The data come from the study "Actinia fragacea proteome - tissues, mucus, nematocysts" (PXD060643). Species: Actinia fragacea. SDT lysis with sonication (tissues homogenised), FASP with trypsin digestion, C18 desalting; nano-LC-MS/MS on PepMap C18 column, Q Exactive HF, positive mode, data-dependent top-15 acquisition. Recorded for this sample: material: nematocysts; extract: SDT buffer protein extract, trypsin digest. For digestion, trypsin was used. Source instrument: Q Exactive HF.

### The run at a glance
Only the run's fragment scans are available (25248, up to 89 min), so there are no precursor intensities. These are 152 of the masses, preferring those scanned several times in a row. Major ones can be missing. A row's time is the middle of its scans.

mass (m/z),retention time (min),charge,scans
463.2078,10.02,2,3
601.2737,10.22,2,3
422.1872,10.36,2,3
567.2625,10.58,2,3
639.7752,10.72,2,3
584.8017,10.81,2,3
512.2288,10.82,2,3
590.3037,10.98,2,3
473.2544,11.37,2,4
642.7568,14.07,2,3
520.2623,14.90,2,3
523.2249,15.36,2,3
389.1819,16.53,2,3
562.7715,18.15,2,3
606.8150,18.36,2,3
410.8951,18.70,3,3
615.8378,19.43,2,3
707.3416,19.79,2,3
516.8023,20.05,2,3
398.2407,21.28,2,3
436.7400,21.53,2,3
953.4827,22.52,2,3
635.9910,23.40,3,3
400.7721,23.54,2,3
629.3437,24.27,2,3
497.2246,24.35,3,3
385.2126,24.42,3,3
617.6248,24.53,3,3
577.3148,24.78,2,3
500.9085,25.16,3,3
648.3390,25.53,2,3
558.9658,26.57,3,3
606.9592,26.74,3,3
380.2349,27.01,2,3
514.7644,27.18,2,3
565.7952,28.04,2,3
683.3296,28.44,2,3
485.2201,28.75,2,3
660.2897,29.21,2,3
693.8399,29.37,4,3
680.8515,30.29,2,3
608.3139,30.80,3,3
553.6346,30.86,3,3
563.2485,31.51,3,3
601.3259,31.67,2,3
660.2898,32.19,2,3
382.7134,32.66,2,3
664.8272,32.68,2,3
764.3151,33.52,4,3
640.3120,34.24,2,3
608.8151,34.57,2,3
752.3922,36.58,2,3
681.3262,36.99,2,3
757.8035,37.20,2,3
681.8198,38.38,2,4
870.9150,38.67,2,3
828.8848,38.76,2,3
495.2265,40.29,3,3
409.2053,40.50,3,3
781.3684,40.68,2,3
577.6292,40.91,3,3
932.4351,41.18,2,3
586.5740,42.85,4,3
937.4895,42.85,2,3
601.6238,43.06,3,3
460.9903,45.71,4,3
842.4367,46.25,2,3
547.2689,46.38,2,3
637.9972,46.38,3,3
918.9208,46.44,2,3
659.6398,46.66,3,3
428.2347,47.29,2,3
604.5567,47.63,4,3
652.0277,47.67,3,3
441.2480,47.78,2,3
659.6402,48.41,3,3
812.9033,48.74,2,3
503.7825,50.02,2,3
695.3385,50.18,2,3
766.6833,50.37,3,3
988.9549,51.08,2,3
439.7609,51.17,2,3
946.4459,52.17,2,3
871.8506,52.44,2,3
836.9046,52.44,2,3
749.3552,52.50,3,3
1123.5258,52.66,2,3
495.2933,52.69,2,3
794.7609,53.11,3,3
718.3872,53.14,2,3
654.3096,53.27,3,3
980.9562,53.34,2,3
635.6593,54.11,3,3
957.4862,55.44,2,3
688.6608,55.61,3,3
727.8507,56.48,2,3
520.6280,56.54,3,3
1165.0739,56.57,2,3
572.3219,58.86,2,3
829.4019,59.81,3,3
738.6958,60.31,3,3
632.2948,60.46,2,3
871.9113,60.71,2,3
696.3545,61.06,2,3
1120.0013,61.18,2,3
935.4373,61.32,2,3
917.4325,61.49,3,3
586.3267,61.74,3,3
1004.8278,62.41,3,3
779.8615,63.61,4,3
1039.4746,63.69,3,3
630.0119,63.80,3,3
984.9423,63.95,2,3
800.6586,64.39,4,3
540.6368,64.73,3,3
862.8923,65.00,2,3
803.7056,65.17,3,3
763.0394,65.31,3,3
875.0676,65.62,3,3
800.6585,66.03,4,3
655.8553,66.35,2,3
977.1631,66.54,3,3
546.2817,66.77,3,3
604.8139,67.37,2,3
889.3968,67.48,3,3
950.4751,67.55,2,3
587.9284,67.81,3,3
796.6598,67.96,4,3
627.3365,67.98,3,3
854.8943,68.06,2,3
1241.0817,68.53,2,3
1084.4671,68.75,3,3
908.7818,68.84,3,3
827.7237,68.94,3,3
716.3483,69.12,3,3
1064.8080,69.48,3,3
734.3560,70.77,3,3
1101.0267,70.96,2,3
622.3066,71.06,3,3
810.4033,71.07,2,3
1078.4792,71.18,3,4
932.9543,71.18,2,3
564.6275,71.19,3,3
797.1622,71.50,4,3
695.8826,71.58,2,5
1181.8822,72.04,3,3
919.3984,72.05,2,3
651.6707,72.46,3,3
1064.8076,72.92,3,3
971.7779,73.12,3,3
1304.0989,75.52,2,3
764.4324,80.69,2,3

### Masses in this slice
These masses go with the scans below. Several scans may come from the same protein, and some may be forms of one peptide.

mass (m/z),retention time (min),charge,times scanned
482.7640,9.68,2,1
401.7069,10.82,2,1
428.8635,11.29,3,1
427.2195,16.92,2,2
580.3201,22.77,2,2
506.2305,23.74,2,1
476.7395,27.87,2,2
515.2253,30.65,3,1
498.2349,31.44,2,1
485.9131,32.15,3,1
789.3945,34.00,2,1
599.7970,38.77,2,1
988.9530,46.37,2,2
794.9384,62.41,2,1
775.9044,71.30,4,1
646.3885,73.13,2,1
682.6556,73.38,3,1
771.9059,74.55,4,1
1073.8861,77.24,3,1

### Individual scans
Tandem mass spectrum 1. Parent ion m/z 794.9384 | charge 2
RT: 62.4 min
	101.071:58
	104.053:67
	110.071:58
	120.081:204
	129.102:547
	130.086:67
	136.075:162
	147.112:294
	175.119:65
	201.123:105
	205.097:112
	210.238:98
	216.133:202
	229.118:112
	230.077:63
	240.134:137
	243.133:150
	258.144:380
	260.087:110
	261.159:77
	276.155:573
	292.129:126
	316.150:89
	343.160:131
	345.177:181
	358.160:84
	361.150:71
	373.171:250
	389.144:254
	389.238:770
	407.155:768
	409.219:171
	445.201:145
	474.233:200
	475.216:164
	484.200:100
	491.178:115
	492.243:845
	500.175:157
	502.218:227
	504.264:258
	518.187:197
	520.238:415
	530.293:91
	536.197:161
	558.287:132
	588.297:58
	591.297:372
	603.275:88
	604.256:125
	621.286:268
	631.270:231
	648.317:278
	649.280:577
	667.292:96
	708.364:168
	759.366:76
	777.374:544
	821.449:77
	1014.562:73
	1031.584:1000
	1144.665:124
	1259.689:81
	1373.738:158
Best match: SKNDLPLIAIDSFR
Est. probability: 0.99
Source protein: Endoplasmic reticulum resident protein 44-like (LOC116306711, A0A6P8IZQ9, Actinia tenebrosa)
Fragment assignments: 175.119 is y(1)+ +R | 409.219 is y(3)+ +SF | 708.364 is y(6)+ +AID | 821.449 is y(7)+ +I | 1031.584 is y(9)+ +PL | 1144.665 is y(10)+ +L | 1259.689 is y(11)+ +D | 1373.738 is y(12)+ +N | 216.133 is b(2)+ +SK | 445.201 is b(4)+ +ND | 558.287 is b(5)+ +L | 1014.562 is y(9)-NH3+ | 530.293 is a(5)+ | 120.081 is immonium F

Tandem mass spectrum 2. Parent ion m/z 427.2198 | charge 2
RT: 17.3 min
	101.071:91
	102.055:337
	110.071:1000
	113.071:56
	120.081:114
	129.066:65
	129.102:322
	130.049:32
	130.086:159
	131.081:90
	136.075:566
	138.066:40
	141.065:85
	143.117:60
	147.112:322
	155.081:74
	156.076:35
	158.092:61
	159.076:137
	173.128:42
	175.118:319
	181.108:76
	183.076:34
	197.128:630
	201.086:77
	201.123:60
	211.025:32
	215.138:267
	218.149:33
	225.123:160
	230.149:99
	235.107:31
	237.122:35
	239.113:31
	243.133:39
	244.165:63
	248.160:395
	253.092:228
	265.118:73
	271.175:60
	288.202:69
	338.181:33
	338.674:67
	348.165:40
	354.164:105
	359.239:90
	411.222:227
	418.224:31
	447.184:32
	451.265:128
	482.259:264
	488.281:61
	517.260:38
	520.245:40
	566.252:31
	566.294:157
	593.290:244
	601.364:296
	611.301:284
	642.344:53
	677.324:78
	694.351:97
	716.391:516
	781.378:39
Best match: ELEAYTK
Est. probability: 0.99
Source protein: Adenylyl cyclase-associated protein 1-like isoform X1 (LOC116295482, A0A6P8HUW0, Actinia tenebrosa)
Fragment assignments: 147.112 is y(1)+ +K | 248.160 is y(2)+ +T | 411.222 is y(3)+ +Y | 482.259 is y(4)+ +A | 611.301 is y(5)+ +E | 243.133 is b(2)+ +EL | 129.102 is y(1)-H2O+ | 130.086 is y(1)-NH3+ | 230.149 is y(2)-H2O+ | 593.290 is y(5)-H2O+ | 225.123 is b(2)-H2O+ | 354.164 is b(3)-H2O+ | 102.055 is a(1)+ | 215.138 is a(2)+ | 136.075 is immonium Y
Probably co-isolated: HDLEALR, 2+, precursor 427.23. Ions: 175.118 is y(1)+ | 253.092 is b(2)+ | 288.202 is y(2)+ | 359.239 is y(3)+ | 488.281 is y(4)+ | 566.252 is b(5)+ | 601.364 is y(5)+ | 716.391 is y(6)+

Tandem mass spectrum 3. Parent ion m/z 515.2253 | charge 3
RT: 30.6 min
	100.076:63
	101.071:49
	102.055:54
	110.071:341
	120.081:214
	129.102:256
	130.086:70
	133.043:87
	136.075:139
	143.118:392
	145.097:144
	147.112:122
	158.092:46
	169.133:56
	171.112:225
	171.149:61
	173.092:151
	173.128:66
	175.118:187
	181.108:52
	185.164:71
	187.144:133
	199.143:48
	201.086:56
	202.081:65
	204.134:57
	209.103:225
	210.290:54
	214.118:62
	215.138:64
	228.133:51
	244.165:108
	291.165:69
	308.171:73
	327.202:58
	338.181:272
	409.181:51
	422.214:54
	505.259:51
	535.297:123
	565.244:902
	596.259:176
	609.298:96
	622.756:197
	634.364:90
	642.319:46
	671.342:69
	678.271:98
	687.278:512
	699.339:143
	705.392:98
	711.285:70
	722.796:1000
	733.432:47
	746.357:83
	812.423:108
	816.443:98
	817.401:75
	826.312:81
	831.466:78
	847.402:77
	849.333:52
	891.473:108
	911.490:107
Best match: VAEDFRDDC[+57.0215]NFR
Est. probability: 0.99
Source protein: Endoplasmic reticulum resident protein 44-like (LOC116306711, A0A6P8IZQ9, Actinia tenebrosa)
Fragment assignments: 175.118 is y(1)+ +R | 596.259 is y(4)+ +C[+57.0215]NF | 711.285 is y(5)+ +D | 826.312 is y(6)+ +D | 565.244 is y(8)++ +FR | 622.756 is y(9)++ +D | 687.278 is y(10)++ +E | 722.796 is y(11)++ +A | 171.112 is b(2)+ +VA | 158.092 is y(1)-NH3+ | 678.271 is y(10)-H2O++ | 143.118 is a(2)+ | 173.092 is AE-CO internal | 201.086 is AE internal | 102.055 is immonium E | 120.081 is immonium F | 133.043 is immonium C(cam)

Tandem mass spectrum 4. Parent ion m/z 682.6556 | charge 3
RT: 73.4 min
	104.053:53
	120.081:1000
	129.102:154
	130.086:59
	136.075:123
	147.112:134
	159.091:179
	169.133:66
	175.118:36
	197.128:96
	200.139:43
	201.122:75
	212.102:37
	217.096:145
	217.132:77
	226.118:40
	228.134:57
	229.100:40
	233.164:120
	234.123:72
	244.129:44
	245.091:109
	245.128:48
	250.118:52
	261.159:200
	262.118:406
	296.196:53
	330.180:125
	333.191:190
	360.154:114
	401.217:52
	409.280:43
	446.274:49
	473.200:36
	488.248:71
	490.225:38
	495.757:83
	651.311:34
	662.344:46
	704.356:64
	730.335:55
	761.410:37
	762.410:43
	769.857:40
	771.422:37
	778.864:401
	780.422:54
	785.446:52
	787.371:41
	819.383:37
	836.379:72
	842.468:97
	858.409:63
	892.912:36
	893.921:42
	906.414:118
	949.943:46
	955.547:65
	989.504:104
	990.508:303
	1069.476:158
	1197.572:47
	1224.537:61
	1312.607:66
Best match: FNLDPFDKYSDEELWK
Est. probability: 0.99
Source protein: ABC-type glutathione-S-conjugate transporter (LOC116297984, A0A6P8I0P4, Actinia tenebrosa)
Fragment assignments: 147.112 is y(1)+ +K | 333.191 is y(2)+ +W | 446.274 is y(3)+ +L | 704.356 is y(5)+ +EE | 819.383 is y(6)+ +D | 906.414 is y(7)+ +S | 1069.476 is y(8)+ +Y | 1197.572 is y(9)+ +K | 1312.607 is y(10)+ +D | 730.335 is y(11)++ +F | 778.864 is y(12)++ +P | 836.379 is y(13)++ +D | 892.912 is y(14)++ +L | 949.943 is y(15)++ +N | 262.118 is b(2)+ +FN | 490.225 is b(4)+ +LD | 129.102 is y(1)-H2O+ | 130.086 is y(1)-NH3+ | 769.857 is y(12)-H2O++ | 245.091 is b(2)-NH3+ | 473.200 is b(4)-NH3+ | 234.123 is a(2)+ | 200.139 is NL-CO internal | 217.132 is PF-CO internal | 228.134 is NL internal | 244.129 is DK internal | 245.128 is PF internal | 360.154 is DPF internal | 488.248 is PFDK internal | 651.311 is PFDKY internal | 120.081 is immonium F | 136.075 is immonium Y | 159.091 is immonium W

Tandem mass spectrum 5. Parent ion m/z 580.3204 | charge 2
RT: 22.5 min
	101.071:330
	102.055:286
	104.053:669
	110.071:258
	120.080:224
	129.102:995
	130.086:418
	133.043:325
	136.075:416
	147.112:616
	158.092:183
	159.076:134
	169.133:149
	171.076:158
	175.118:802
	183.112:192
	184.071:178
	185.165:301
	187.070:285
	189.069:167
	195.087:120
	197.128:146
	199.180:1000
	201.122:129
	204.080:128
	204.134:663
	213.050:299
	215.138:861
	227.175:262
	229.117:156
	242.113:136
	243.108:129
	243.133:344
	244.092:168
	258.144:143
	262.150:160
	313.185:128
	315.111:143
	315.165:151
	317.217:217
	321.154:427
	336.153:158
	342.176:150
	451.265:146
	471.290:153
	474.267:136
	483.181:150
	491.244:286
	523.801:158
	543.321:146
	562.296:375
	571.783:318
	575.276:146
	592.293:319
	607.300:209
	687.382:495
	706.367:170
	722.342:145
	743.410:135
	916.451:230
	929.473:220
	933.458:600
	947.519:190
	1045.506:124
Best match: IINNLTSQEK
Est. probability: 0.80
Source protein: Cytochrome b5 domain-containing protein 1 (LOC116290903, A0A6P8HBT7, Actinia tenebrosa), if the peptide is right
Fragment assignments: 147.112 is y(1)+ +K | 491.244 is y(4)+ +SQE | 592.293 is y(5)+ +T | 933.458 is y(8)+ +NNL | 227.175 is b(2)+ +II | 129.102 is y(1)-H2O+ | 130.086 is y(1)-NH3+ | 258.144 is y(2)-H2O+ | 199.180 is a(2)+ | 342.176 is INN internal | 101.071 is immonium Q | 102.055 is immonium E

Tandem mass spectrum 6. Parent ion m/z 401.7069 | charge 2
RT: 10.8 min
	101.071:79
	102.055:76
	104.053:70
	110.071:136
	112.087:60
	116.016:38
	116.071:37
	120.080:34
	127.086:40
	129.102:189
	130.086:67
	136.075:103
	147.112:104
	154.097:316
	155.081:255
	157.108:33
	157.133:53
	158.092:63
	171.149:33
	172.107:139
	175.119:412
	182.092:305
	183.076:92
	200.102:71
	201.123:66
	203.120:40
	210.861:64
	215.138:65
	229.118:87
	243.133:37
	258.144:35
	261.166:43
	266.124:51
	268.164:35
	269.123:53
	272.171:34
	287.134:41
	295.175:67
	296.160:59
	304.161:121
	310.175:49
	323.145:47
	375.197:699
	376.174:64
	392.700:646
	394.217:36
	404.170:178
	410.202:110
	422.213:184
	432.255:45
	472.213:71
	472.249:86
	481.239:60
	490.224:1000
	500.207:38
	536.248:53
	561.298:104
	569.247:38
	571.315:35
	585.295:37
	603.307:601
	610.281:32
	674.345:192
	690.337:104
Best match: QALDAER
Est. probability: 0.99
Source protein: Adenylyl cyclase-associated protein 1-like isoform X1 (LOC116295482, A0A6P8HUW0, Actinia tenebrosa)
Fragment assignments: 175.119 is y(1)+ +R | 304.161 is y(2)+ +E | 375.197 is y(3)+ +A | 490.224 is y(4)+ +D | 603.307 is y(5)+ +L | 674.345 is y(6)+ +A | 200.102 is b(2)+ +QA | 157.108 is y(1)-H2O+ | 158.092 is y(1)-NH3+ | 287.134 is y(2)-NH3+ | 472.213 is y(4)-H2O+ | 585.295 is y(5)-H2O+ | 182.092 is b(2)-H2O+ | 183.076 is b(2)-NH3+ | 295.175 is b(3)-H2O+ | 296.160 is b(3)-NH3+ | 410.202 is b(4)-H2O+ | 481.239 is b(5)-H2O+ | 610.281 is b(6)-H2O+ | 101.071 is a(1)+ | 172.107 is a(2)+ | 392.700 is precursor-H2O++ | 201.123 is LD-CO internal | 229.118 is LD internal | 102.055 is immonium E | 112.087 is immonium R-NH3

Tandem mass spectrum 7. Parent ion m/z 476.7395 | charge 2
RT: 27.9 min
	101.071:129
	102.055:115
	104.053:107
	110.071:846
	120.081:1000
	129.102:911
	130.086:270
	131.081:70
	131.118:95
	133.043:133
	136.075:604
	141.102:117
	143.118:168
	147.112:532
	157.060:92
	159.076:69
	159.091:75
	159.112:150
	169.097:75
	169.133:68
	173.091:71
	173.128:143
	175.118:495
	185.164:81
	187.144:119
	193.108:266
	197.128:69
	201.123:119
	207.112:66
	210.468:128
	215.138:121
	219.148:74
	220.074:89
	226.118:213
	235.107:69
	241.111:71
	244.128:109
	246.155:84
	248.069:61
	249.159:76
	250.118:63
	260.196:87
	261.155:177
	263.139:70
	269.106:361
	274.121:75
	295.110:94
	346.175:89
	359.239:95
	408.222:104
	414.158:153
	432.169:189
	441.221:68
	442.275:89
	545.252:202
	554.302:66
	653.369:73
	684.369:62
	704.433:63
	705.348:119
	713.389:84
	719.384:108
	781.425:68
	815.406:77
Best match: HMYLFNK
Est. probability: 0.99
Source protein: Endoplasmic reticulum resident protein 44-like (LOC116306711, A0A6P8IZQ9, Actinia tenebrosa)
Fragment assignments: 147.112 is y(1)+ +K | 261.155 is y(2)+ +N | 408.222 is y(3)+ +F | 684.369 is y(5)+ +YL | 815.406 is y(6)+ +M | 269.106 is b(2)+ +HM | 432.169 is b(3)+ +Y | 545.252 is b(4)+ +L | 129.102 is y(1)-H2O+ | 130.086 is y(1)-NH3+ | 244.128 is y(2)-NH3+ | 414.158 is b(3)-H2O+ | 241.111 is a(2)+ | 295.110 is MY internal | 104.053 is immonium M | 110.071 is immonium H | 120.081 is immonium F | 136.075 is immonium Y

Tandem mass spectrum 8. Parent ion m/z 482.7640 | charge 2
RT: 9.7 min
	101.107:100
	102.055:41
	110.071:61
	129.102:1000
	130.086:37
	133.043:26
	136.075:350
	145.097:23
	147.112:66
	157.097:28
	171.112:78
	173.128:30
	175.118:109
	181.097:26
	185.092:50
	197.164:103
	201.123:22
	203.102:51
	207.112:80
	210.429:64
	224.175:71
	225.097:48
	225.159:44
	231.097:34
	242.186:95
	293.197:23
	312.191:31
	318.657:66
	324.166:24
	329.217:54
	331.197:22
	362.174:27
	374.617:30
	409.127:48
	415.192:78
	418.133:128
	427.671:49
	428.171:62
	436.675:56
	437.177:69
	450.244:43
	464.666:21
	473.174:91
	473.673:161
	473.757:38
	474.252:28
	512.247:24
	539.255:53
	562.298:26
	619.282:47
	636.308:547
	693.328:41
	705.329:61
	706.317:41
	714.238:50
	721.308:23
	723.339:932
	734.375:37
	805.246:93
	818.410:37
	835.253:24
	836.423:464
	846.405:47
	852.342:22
Best match: KLSPSYNR
Est. probability: 0.99
Source protein: Endoplasmic reticulum resident protein 44-like (LOC116306711, A0A6P8IZQ9, Actinia tenebrosa)
Fragment assignments: 175.118 is y(1)+ +R | 539.255 is y(4)+ +SYN | 636.308 is y(5)+ +P | 318.657 is y(5)++ | 723.339 is y(6)+ +S | 362.174 is y(6)++ | 836.423 is y(7)+ +L | 242.186 is b(2)+ +KL | 329.217 is b(3)+ +S | 619.282 is y(5)-NH3+ | 705.329 is y(6)-H2O+ | 706.317 is y(6)-NH3+ | 818.410 is y(7)-H2O+ | 224.175 is b(2)-H2O+ | 225.159 is b(2)-NH3+ | 312.191 is b(3)-NH3+ | 101.107 is a(1)+ | 473.757 is precursor-H2O++ | 474.252 is precursor-NH3++ | 157.097 is SP-CO internal | 173.128 is LS-CO internal | 185.092 is SP internal | 201.123 is LS internal | 136.075 is immonium Y

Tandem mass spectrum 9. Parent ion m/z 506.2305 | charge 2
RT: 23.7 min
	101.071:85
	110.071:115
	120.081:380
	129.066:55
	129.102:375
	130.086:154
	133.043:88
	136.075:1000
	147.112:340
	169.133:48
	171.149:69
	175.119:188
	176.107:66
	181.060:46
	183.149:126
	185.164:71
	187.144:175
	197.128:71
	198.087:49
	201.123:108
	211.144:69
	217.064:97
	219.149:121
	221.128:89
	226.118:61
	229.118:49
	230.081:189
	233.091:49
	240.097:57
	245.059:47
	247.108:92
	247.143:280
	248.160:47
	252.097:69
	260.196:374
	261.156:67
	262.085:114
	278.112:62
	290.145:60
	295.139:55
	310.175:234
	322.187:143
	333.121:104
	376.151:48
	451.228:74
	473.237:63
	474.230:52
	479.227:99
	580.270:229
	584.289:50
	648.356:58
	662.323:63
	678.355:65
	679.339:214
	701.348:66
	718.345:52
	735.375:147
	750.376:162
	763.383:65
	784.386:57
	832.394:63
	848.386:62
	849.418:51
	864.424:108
Best match: M[+15.9949]NAVEEFR
Est. probability: 0.99
Source protein: Adenylyl cyclase-associated protein 1-like isoform X1 (LOC116295482, A0A6P8HUW0, Actinia tenebrosa)
Fragment assignments: 175.119 is y(1)+ +R | 322.187 is y(2)+ +F | 451.228 is y(3)+ +E | 580.270 is y(4)+ +E | 679.339 is y(5)+ +V | 750.376 is y(6)+ +A | 864.424 is y(7)+ +N | 262.085 is b(2)+ +M[+15.9949]N | 333.121 is b(3)+ +A | 198.087 is b(2)-CH4SO+ | 245.059 is b(2)-NH3+ | 474.230 is precursor-CH4SO++ | 120.081 is immonium F

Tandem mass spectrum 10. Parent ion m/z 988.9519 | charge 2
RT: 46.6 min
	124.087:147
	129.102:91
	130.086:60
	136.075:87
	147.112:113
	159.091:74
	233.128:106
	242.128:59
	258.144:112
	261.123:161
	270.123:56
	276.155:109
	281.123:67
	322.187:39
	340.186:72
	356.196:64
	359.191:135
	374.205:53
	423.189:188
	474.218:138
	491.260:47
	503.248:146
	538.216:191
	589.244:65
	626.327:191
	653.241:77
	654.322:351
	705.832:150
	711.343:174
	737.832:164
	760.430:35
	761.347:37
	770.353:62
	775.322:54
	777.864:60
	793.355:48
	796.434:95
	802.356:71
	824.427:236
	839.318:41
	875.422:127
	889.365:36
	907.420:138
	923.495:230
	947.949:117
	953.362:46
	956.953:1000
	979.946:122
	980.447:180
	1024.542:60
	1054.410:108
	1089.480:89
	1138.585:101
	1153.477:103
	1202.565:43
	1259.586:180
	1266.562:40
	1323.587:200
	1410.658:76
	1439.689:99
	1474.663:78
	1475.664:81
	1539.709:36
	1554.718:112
Best match: no peptide assigned

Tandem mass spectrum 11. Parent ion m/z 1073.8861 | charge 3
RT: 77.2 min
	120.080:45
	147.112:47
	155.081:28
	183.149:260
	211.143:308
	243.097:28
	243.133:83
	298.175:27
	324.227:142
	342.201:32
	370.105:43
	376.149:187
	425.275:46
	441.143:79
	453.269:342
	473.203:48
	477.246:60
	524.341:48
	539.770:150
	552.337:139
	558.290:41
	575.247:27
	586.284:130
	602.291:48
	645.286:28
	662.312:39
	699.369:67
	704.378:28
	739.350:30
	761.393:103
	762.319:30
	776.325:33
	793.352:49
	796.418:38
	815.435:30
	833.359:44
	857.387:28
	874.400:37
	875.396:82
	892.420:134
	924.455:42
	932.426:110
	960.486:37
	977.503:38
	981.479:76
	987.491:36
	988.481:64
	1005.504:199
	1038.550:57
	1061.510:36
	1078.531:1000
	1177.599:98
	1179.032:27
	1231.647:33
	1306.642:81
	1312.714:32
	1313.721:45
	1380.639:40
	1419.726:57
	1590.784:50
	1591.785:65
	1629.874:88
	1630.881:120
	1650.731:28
Best match: FGITNEMVLPYDPIPIIEVPGYGNLC[+57.0215]AVK
Est. probability: 0.99
Source protein: leucine--tRNA ligase (LOC116308801, A0A6P8J5Z7, Actinia tenebrosa)
Fragment assignments: 147.112 is y(1)+ +K | 477.246 is y(4)+ +C[+57.0215]AV | 704.378 is y(6)+ +NL | 761.393 is y(7)+ +G | 924.455 is y(8)+ +Y | 981.479 is y(9)+ +G | 1078.531 is y(10)+ +P | 539.770 is y(10)++ | 1177.599 is y(11)+ +V | 1306.642 is y(12)+ +E | 1419.726 is y(13)+ +I | 1629.874 is y(15)+ +PI | 815.435 is y(15)++ | 662.312 is b(6)+ | 793.352 is b(7)+ +M | 892.420 is b(8)+ +V | 1005.504 is b(9)+ +L | 1380.639 is b(12)+ +PYD | 1590.784 is b(14)+ +PI | 1061.510 is y(10)-NH3+ | 645.286 is b(6)-NH3+ | 776.325 is b(7)-NH3+ | 875.396 is b(8)-NH3+ | 987.491 is b(9)-H2O+ | 988.481 is b(9)-NH3+ | 977.503 is a(9)+ | 155.081 is PG internal | 183.149 is LP-CO internal | 211.143 is LP internal | 243.133 is IE internal | 324.227 is IPI internal | 342.201 is IEV internal | 376.149 is PYD internal | 453.269 is PIIE internal | 473.203 is PYDP internal | 552.337 is PIIEV internal | 586.284 is PYDPI internal | 602.291 is PGYGNL internal | 120.080 is immonium F | 1591.785 is b(14)+ isotope | 1630.881 is y(15)+ isotope

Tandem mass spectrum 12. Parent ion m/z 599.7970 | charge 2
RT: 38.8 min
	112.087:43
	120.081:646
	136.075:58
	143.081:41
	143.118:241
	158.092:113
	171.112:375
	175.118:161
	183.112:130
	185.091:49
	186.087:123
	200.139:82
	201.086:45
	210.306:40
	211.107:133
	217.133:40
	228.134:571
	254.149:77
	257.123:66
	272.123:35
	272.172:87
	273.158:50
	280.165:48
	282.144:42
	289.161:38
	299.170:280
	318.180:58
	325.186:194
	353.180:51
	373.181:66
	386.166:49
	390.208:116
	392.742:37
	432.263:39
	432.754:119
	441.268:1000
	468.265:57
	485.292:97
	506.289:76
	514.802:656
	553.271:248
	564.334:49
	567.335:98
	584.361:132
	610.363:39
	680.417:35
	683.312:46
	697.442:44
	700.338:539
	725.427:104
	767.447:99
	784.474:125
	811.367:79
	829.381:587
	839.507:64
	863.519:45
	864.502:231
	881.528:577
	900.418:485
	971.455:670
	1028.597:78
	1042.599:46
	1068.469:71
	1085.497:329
Best match: INAAEFYTNR
Est. probability: 0.99
Source protein: Adenylyl cyclase-associated protein 1-like isoform X1 (LOC116295482, A0A6P8HUW0, Actinia tenebrosa)
Fragment assignments: 175.118 is y(1)+ +R | 289.161 is y(2)+ +N | 390.208 is y(3)+ +T | 553.271 is y(4)+ +Y | 700.338 is y(5)+ +F | 829.381 is y(6)+ +E | 900.418 is y(7)+ +A | 971.455 is y(8)+ +A | 1085.497 is y(9)+ +N | 228.134 is b(2)+ +IN | 299.170 is b(3)+ +A | 158.092 is y(1)-NH3+ | 373.181 is y(3)-NH3+ | 683.312 is y(5)-NH3+ | 811.367 is y(6)-H2O+ | 1068.469 is y(9)-NH3+ | 211.107 is b(2)-NH3+ | 282.144 is b(3)-NH3+ | 353.180 is b(4)-NH3+ | 200.139 is a(2)+ | 143.081 is AA internal | 186.087 is NA internal | 201.086 is AE internal | 257.123 is NAA internal | 272.123 is AAE internal | 386.166 is NAAE internal | 112.087 is immonium R-NH3 | 120.081 is immonium F | 136.075 is immonium Y

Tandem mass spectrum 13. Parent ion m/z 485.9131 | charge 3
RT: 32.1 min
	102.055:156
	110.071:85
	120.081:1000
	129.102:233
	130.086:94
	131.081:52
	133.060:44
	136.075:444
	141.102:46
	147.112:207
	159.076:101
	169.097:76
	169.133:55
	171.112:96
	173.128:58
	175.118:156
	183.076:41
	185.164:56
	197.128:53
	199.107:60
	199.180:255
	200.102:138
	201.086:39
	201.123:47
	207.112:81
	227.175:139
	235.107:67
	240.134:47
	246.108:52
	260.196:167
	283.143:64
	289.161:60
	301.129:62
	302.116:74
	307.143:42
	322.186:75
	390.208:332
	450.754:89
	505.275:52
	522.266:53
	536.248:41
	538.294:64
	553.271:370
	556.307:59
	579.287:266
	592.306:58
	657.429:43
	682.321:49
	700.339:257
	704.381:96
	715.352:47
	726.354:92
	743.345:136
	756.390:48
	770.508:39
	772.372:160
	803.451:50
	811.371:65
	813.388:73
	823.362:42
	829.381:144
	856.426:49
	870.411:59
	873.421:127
Relative to scan 12, the neutral mass is about 257.14 Da heavier. Shared peaks include that scan's y(1)+, y(2)+, y(3)+, y(4)+, y(5)+ and y(6)+. Moved by the same mass: scan 12's b(3)+ to 556.307 (b(5)+ here).
Best match: EKINAAEFYTNR
Est. probability: 0.99
Source protein: Adenylyl cyclase-associated protein 1-like isoform X1 (LOC116295482, A0A6P8HUW0, Actinia tenebrosa)
Fragment assignments: 175.118 is y(1)+ +R | 289.161 is y(2)+ +N | 390.208 is y(3)+ +T | 553.271 is y(4)+ +Y | 700.339 is y(5)+ +F | 829.381 is y(6)+ +E | 556.307 is b(5)+ | 756.390 is b(7)+ +AE | 536.248 is y(4)-NH3+ | 811.371 is y(6)-H2O+ | 240.134 is b(2)-H2O+ | 538.294 is b(5)-H2O+ | 102.055 is a(1)+ | 183.076 is AE-H2O internal | 201.086 is AE internal | 120.081 is immonium F | 136.075 is immonium Y

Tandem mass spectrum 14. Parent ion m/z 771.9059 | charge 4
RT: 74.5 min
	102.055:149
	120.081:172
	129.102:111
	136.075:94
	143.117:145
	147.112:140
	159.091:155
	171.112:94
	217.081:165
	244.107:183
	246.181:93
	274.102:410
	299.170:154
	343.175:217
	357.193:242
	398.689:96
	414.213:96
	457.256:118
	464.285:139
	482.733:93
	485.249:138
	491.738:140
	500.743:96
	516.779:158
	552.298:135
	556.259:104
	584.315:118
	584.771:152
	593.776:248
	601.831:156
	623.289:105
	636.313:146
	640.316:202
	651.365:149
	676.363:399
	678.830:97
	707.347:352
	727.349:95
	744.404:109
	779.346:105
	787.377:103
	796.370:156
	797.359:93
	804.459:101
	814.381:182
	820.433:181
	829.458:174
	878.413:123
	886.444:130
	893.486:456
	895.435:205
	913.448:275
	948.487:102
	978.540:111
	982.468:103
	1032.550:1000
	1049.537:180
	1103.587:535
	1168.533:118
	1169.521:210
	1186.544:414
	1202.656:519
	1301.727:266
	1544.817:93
Best match: QFNHLSSVSEGIGALGWVVAPMKPDAFVK
Est. probability: 0.99
Source protein: Adenylyl cyclase-associated protein 1-like isoform X1 (LOC116295482, A0A6P8HUW0, Actinia tenebrosa)
Fragment assignments: 147.112 is y(1)+ +K | 246.181 is y(2)+ +V | 464.285 is y(4)+ +AF | 676.363 is y(6)+ +PD | 804.459 is y(7)+ +K | 1032.550 is y(9)+ +PM | 516.779 is y(9)++ | 1103.587 is y(10)+ +A | 552.298 is y(10)++ | 1202.656 is y(11)+ +V | 601.831 is y(11)++ | 1301.727 is y(12)+ +V | 651.365 is y(12)++ | 744.404 is y(13)++ +W | 1544.817 is y(14)+ +G | 829.458 is y(15)++ +L | 893.486 is y(17)++ +GA | 978.540 is y(19)++ +GI | 640.316 is b(5)+ | 727.349 is b(6)+ +S | 814.381 is b(7)+ +S | 913.448 is b(8)+ +V | 500.743 is b(9)++ +S | 1186.544 is b(11)+ +EG | 593.776 is b(11)++ | 678.830 is b(13)++ +IG | 129.102 is y(1)-H2O+ | 623.289 is b(5)-NH3+ | 796.370 is b(7)-H2O+ | 797.359 is b(7)-NH3+ | 398.689 is b(7)-H2O++ | 895.435 is b(8)-H2O+ | 982.468 is b(9)-H2O+ | 491.738 is b(9)-H2O++ | 556.259 is b(10)-H2O++ | 1168.533 is b(11)-H2O+ | 1169.521 is b(11)-NH3+ | 584.771 is b(11)-H2O++ | 143.117 is GI-CO internal | 171.112 is GI internal | 217.081 is SE internal | 244.107 is GW internal | 274.102 is SEG internal | 299.170 is GIGA internal | 343.175 is GWV internal | 357.193 is LGW internal | 102.055 is immonium E | 120.081 is immonium F | 159.091 is immonium W

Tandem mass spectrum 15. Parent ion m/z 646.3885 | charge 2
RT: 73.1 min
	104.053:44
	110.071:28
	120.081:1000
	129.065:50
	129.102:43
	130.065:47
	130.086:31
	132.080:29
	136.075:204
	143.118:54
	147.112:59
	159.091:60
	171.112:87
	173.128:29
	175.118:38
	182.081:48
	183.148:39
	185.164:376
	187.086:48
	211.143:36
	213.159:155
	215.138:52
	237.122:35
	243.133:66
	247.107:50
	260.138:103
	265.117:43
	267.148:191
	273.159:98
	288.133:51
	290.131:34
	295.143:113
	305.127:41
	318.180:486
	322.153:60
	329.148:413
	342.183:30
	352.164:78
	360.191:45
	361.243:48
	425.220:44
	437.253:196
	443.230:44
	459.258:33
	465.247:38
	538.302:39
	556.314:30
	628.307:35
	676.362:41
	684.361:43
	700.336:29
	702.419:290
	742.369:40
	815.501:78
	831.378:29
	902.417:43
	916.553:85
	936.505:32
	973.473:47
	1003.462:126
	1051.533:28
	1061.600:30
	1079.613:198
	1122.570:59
Best match: VIYTLPMLTIK
Est. probability: 0.99
Source protein: leucine--tRNA ligase (LOC116308801, A0A6P8J5Z7, Actinia tenebrosa)
Fragment assignments: 147.112 is y(1)+ +K | 361.243 is y(3)+ +TI | 702.419 is y(6)+ +PML | 815.501 is y(7)+ +L | 916.553 is y(8)+ +T | 1079.613 is y(9)+ +Y | 213.159 is b(2)+ +VI | 129.102 is y(1)-H2O+ | 130.086 is y(1)-NH3+ | 1061.600 is y(9)-H2O+ | 459.258 is b(4)-H2O+ | 185.164 is a(2)+ | 342.183 is LPM internal | 443.230 is TLPM internal | 556.314 is PMLTI internal | 104.053 is immonium M | 136.075 is immonium Y

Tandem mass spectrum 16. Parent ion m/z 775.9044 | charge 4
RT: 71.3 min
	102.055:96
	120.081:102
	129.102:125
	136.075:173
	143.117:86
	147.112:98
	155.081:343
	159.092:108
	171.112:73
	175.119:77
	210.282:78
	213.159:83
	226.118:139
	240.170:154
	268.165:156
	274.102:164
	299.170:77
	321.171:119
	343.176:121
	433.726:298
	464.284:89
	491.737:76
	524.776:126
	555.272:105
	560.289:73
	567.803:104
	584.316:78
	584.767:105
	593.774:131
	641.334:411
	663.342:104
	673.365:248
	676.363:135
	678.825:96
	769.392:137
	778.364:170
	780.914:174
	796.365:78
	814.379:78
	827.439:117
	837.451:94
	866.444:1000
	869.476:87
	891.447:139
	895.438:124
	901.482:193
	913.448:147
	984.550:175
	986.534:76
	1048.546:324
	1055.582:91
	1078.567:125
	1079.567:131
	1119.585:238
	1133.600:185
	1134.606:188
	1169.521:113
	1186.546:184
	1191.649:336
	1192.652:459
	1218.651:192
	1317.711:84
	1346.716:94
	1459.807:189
Compared with scan 14, this peptide measures about 15.99 Da heavier. Shared peaks include that scan's b(7)+, b(8)+, b(11)+, b(11)++, b(13)++, y(1)+, y(4)+ and y(6)+. Shifted by that mass, divided by the ion's charge: scan 14's y(9)+ to 1048.546, y(9)++ to 524.776, y(10)+ to 1119.585, y(10)++ to 560.289, y(11)+ to 1218.651.
Best match: QFNHLSSVSEGIGALGWVVAPM[+15.9949]KPDAFVK
Est. probability: 0.99
Source protein: Adenylyl cyclase-associated protein 1-like isoform X1 (LOC116295482, A0A6P8HUW0, Actinia tenebrosa)
Fragment assignments: 147.112 is y(1)+ +K | 464.284 is y(4)+ +AFV | 676.363 is y(6)+ +PD | 1048.546 is y(9)+ +PM[+15.9949]K | 524.776 is y(9)++ | 1119.585 is y(10)+ +A | 560.289 is y(10)++ | 1218.651 is y(11)+ +V | 1317.711 is y(12)+ +V | 780.914 is y(14)++ +GW | 837.451 is y(15)++ +L | 901.482 is y(17)++ +GA | 986.534 is y(19)++ +GI | 814.379 is b(7)+ | 913.448 is b(8)+ +V | 1186.546 is b(11)+ +SEG | 593.774 is b(11)++ | 678.825 is b(13)++ +IG | 129.102 is y(1)-H2O+ | 984.550 is y(9)-CH4SO+ | 1055.582 is y(10)-CH4SO+ | 796.365 is b(7)-H2O+ | 895.438 is b(8)-H2O+ | 491.737 is b(9)-H2O++ | 1169.521 is b(11)-NH3+ | 584.767 is b(11)-H2O++ | 268.165 is VAP internal | 274.102 is SEG internal | 299.170 is GIGA internal | 343.176 is GWV internal | 102.055 is immonium E | 120.081 is immonium F | 159.092 is immonium W
Probably co-isolated: GPPGPPGLPGPPGLPGLPGAPAGPSGR, 3+, precursor 775.42. Ions: 155.081 is b(2)+ | 175.119 is y(1)+ | 641.334 is y(7)+ | 673.365 is b(8)+ | 769.392 is y(9)+ | 827.439 is b(10)+ | 866.444 is y(10)+ | 1078.567 is b(13)+ | 1133.600 is y(13)+ | 1191.649 is b(14)+

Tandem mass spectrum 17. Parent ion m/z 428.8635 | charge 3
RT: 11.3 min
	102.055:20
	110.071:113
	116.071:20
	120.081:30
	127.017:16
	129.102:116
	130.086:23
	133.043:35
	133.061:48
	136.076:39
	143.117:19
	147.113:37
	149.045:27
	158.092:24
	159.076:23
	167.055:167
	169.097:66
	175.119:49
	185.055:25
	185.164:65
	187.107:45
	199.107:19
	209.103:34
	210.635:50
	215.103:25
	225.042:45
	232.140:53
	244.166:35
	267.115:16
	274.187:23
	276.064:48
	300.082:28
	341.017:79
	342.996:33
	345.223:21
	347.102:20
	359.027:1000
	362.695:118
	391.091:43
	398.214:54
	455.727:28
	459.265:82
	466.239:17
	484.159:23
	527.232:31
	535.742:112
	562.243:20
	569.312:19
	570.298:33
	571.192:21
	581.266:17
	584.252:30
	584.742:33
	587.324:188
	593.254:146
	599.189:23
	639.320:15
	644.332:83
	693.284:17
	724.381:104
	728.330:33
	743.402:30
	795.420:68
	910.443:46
Best match: VDC[+57.0215]DAHQNIGR
Est. probability: 0.99
Source protein: Endoplasmic reticulum resident protein 44-like (LOC116306711, A0A6P8IZQ9, Actinia tenebrosa)
Fragment assignments: 175.119 is y(1)+ +R | 232.140 is y(2)+ +G | 345.223 is y(3)+ +I | 459.265 is y(4)+ +N | 587.324 is y(5)+ +Q | 724.381 is y(6)+ +H | 362.695 is y(6)++ | 795.420 is y(7)+ +A | 398.214 is y(7)++ | 910.443 is y(8)+ +D | 455.727 is y(8)++ | 535.742 is y(9)++ +C[+57.0215] | 593.254 is y(10)++ +D | 215.103 is b(2)+ +VD | 158.092 is y(1)-NH3+ | 570.298 is y(5)-NH3+ | 584.252 is y(10)-H2O++ | 584.742 is y(10)-NH3++ | 187.107 is a(2)+ | 347.102 is C[+57.0215]DA internal | 391.091 is DC[+57.0215]D internal | 484.159 is C[+57.0215]DAH internal | 110.071 is immonium H | 133.043 is immonium C(cam)

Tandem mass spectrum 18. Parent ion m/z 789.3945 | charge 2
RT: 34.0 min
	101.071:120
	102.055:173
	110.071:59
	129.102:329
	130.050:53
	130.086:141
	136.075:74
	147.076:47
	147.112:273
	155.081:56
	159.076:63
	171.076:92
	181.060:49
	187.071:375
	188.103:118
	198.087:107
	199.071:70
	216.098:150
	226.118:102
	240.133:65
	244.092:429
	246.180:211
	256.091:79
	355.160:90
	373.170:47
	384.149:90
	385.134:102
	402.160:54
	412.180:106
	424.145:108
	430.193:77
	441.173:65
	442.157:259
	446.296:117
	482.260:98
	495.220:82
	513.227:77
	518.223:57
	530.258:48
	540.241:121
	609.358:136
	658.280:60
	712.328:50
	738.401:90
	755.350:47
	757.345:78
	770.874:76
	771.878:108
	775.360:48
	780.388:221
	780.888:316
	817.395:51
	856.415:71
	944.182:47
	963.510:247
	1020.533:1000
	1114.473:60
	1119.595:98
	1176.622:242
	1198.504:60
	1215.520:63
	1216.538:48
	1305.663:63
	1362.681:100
Best match: QSGEGVGPQEYTVVK
Est. probability: 0.99
Source protein: leucine--tRNA ligase (LOC116308801, A0A6P8J5Z7, Actinia tenebrosa)
Fragment assignments: 147.112 is y(1)+ +K | 246.180 is y(2)+ +V | 446.296 is y(4)+ +TV | 609.358 is y(5)+ +Y | 738.401 is y(6)+ +E | 963.510 is y(8)+ +PQ | 482.260 is y(8)++ | 1020.533 is y(9)+ +G | 1119.595 is y(10)+ +V | 1176.622 is y(11)+ +G | 1305.663 is y(12)+ +E | 1362.681 is y(13)+ +G | 216.098 is b(2)+ +QS | 402.160 is b(4)+ +GE | 712.328 is b(8)+ | 129.102 is y(1)-H2O+ | 130.086 is y(1)-NH3+ | 198.087 is b(2)-H2O+ | 199.071 is b(2)-NH3+ | 256.091 is b(3)-NH3+ | 384.149 is b(4)-H2O+ | 385.134 is b(4)-NH3+ | 441.173 is b(5)-H2O+ | 442.157 is b(5)-NH3+ | 540.241 is b(6)-H2O+ | 1114.473 is b(11)-H2O+ | 1215.520 is b(12)-H2O+ | 101.071 is a(1)+ | 188.103 is a(2)+ | 780.388 is precursor-H2O++ | 155.081 is GP internal | 159.076 is GE-CO internal | 187.071 is GE internal | 226.118 is PQ internal | 244.092 is GEG internal | 355.160 is PQE internal | 412.180 is GPQE internal | 518.223 is PQEY internal | 102.055 is immonium E | 136.075 is immonium Y | 780.888 is precursor-H2O++ isotope

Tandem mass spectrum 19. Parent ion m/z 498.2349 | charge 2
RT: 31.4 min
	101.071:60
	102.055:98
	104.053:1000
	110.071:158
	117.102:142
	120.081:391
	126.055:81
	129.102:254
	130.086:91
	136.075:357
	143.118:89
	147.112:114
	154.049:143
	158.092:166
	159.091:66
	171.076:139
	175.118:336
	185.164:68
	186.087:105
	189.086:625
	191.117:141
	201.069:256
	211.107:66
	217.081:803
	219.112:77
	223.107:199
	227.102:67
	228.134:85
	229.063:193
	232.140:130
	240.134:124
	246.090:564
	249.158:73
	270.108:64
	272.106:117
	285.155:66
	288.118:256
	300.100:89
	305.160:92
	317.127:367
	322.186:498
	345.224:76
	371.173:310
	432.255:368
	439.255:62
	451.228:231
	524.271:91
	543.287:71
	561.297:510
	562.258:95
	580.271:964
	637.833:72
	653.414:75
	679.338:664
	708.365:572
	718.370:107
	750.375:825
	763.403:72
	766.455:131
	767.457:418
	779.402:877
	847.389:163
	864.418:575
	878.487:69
Compared with scan 9, the neutral mass is about 15.99 Da lighter. The peaks in common include scan 9's y(1)+, y(2)+, y(3)+, y(4)+, y(5)+, y(6)+ and y(7)+. Shifted by that mass: scan 9's b(2)+ to 246.090, b(3)+ to 317.127.
Best match: MNAVEEFR
Est. probability: 0.99
Source protein: Adenylyl cyclase-associated protein 1-like isoform X1 (LOC116295482, A0A6P8HUW0, Actinia tenebrosa)
Fragment assignments: 175.118 is y(1)+ +R | 322.186 is y(2)+ +F | 451.228 is y(3)+ +E | 580.271 is y(4)+ +E | 679.338 is y(5)+ +V | 750.375 is y(6)+ +A | 864.418 is y(7)+ +N | 246.090 is b(2)+ +MN | 317.127 is b(3)+ +A | 158.092 is y(1)-NH3+ | 305.160 is y(2)-NH3+ | 562.258 is y(4)-H2O+ | 847.389 is y(7)-NH3+ | 229.063 is b(2)-NH3+ | 300.100 is b(3)-NH3+ | 186.087 is NA internal | 285.155 is NAV internal | 102.055 is immonium E | 104.053 is immonium M | 120.081 is immonium F

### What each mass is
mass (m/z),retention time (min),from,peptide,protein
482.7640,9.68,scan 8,KLSPSYNR,Endoplasmic reticulum resident protein 44-like (A0A6P8IZQ9)
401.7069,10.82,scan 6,QALDAER,Adenylyl cyclase-associated protein 1-like isoform X1 (A0A6P8HUW0)
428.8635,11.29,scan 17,VDC[+57.0215]DAHQNIGR,Endoplasmic reticulum resident protein 44-like (A0A6P8IZQ9)
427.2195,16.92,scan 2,ELEAYTK,Adenylyl cyclase-associated protein 1-like isoform X1 (A0A6P8HUW0)
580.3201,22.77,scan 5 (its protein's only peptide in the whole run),IINNLTSQEK (uncertain),"Cytochrome b5 domain-containing protein 1 (A0A6P8HBT7), if the peptide is right (rests on one peptide)"
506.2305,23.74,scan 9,M[+15.9949]NAVEEFR,Adenylyl cyclase-associated protein 1-like isoform X1 (A0A6P8HUW0)
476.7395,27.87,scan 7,HMYLFNK,Endoplasmic reticulum resident protein 44-like (A0A6P8IZQ9)
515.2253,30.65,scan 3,VAEDFRDDC[+57.0215]NFR,Endoplasmic reticulum resident protein 44-like (A0A6P8IZQ9)
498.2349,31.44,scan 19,MNAVEEFR,Adenylyl cyclase-associated protein 1-like isoform X1 (A0A6P8HUW0)
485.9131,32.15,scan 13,EKINAAEFYTNR,Adenylyl cyclase-associated protein 1-like isoform X1 (A0A6P8HUW0)
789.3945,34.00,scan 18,QSGEGVGPQEYTVVK,leucine--tRNA ligase (A0A6P8J5Z7)
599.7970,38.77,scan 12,INAAEFYTNR,Adenylyl cyclase-associated protein 1-like isoform X1 (A0A6P8HUW0)
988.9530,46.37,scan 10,not assigned,-
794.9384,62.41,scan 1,SKNDLPLIAIDSFR,Endoplasmic reticulum resident protein 44-like (A0A6P8IZQ9)
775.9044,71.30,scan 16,QFNHLSSVSEGIGALGWVVAPM[+15.9949]KPDAFVK,Adenylyl cyclase-associated protein 1-like isoform X1 (A0A6P8HUW0)
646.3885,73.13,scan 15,VIYTLPMLTIK,leucine--tRNA ligase (A0A6P8J5Z7)
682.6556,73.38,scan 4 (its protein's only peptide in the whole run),FNLDPFDKYSDEELWK,ABC-type glutathione-S-conjugate transporter (A0A6P8I0P4) (rests on one peptide)
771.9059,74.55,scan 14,QFNHLSSVSEGIGALGWVVAPMKPDAFVK,Adenylyl cyclase-associated protein 1-like isoform X1 (A0A6P8HUW0)
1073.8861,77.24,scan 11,FGITNEMVLPYDPIPIIEVPGYGNLC[+57.0215]AVK,leucine--tRNA ligase (A0A6P8J5Z7)

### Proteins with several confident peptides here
- Scans 1, 3, 7, 8 and 17: 5 peptides of Endoplasmic reticulum resident protein 44-like (LOC116306711, A0A6P8IZQ9, Actinia tenebrosa). These scans cover residues 84-94, 174-185, 308-328 and 415-422 of its 430 residues.
- Scans 2, 6, 9, 12, 13, 14, 16 and 19: 6 peptides of Adenylyl cyclase-associated protein 1-like isoform X1 (LOC116295482, A0A6P8HUW0, Actinia tenebrosa). These scans cover residues 40-46, 74-81, 89-129 and 154-160 of its 171 residues.
- Scans 11, 15 and 18: 3 peptides of leucine--tRNA ligase (LOC116308801, A0A6P8J5Z7, Actinia tenebrosa). These scans cover residues 282-296, 400-410 and 445-473 of its 728 residues.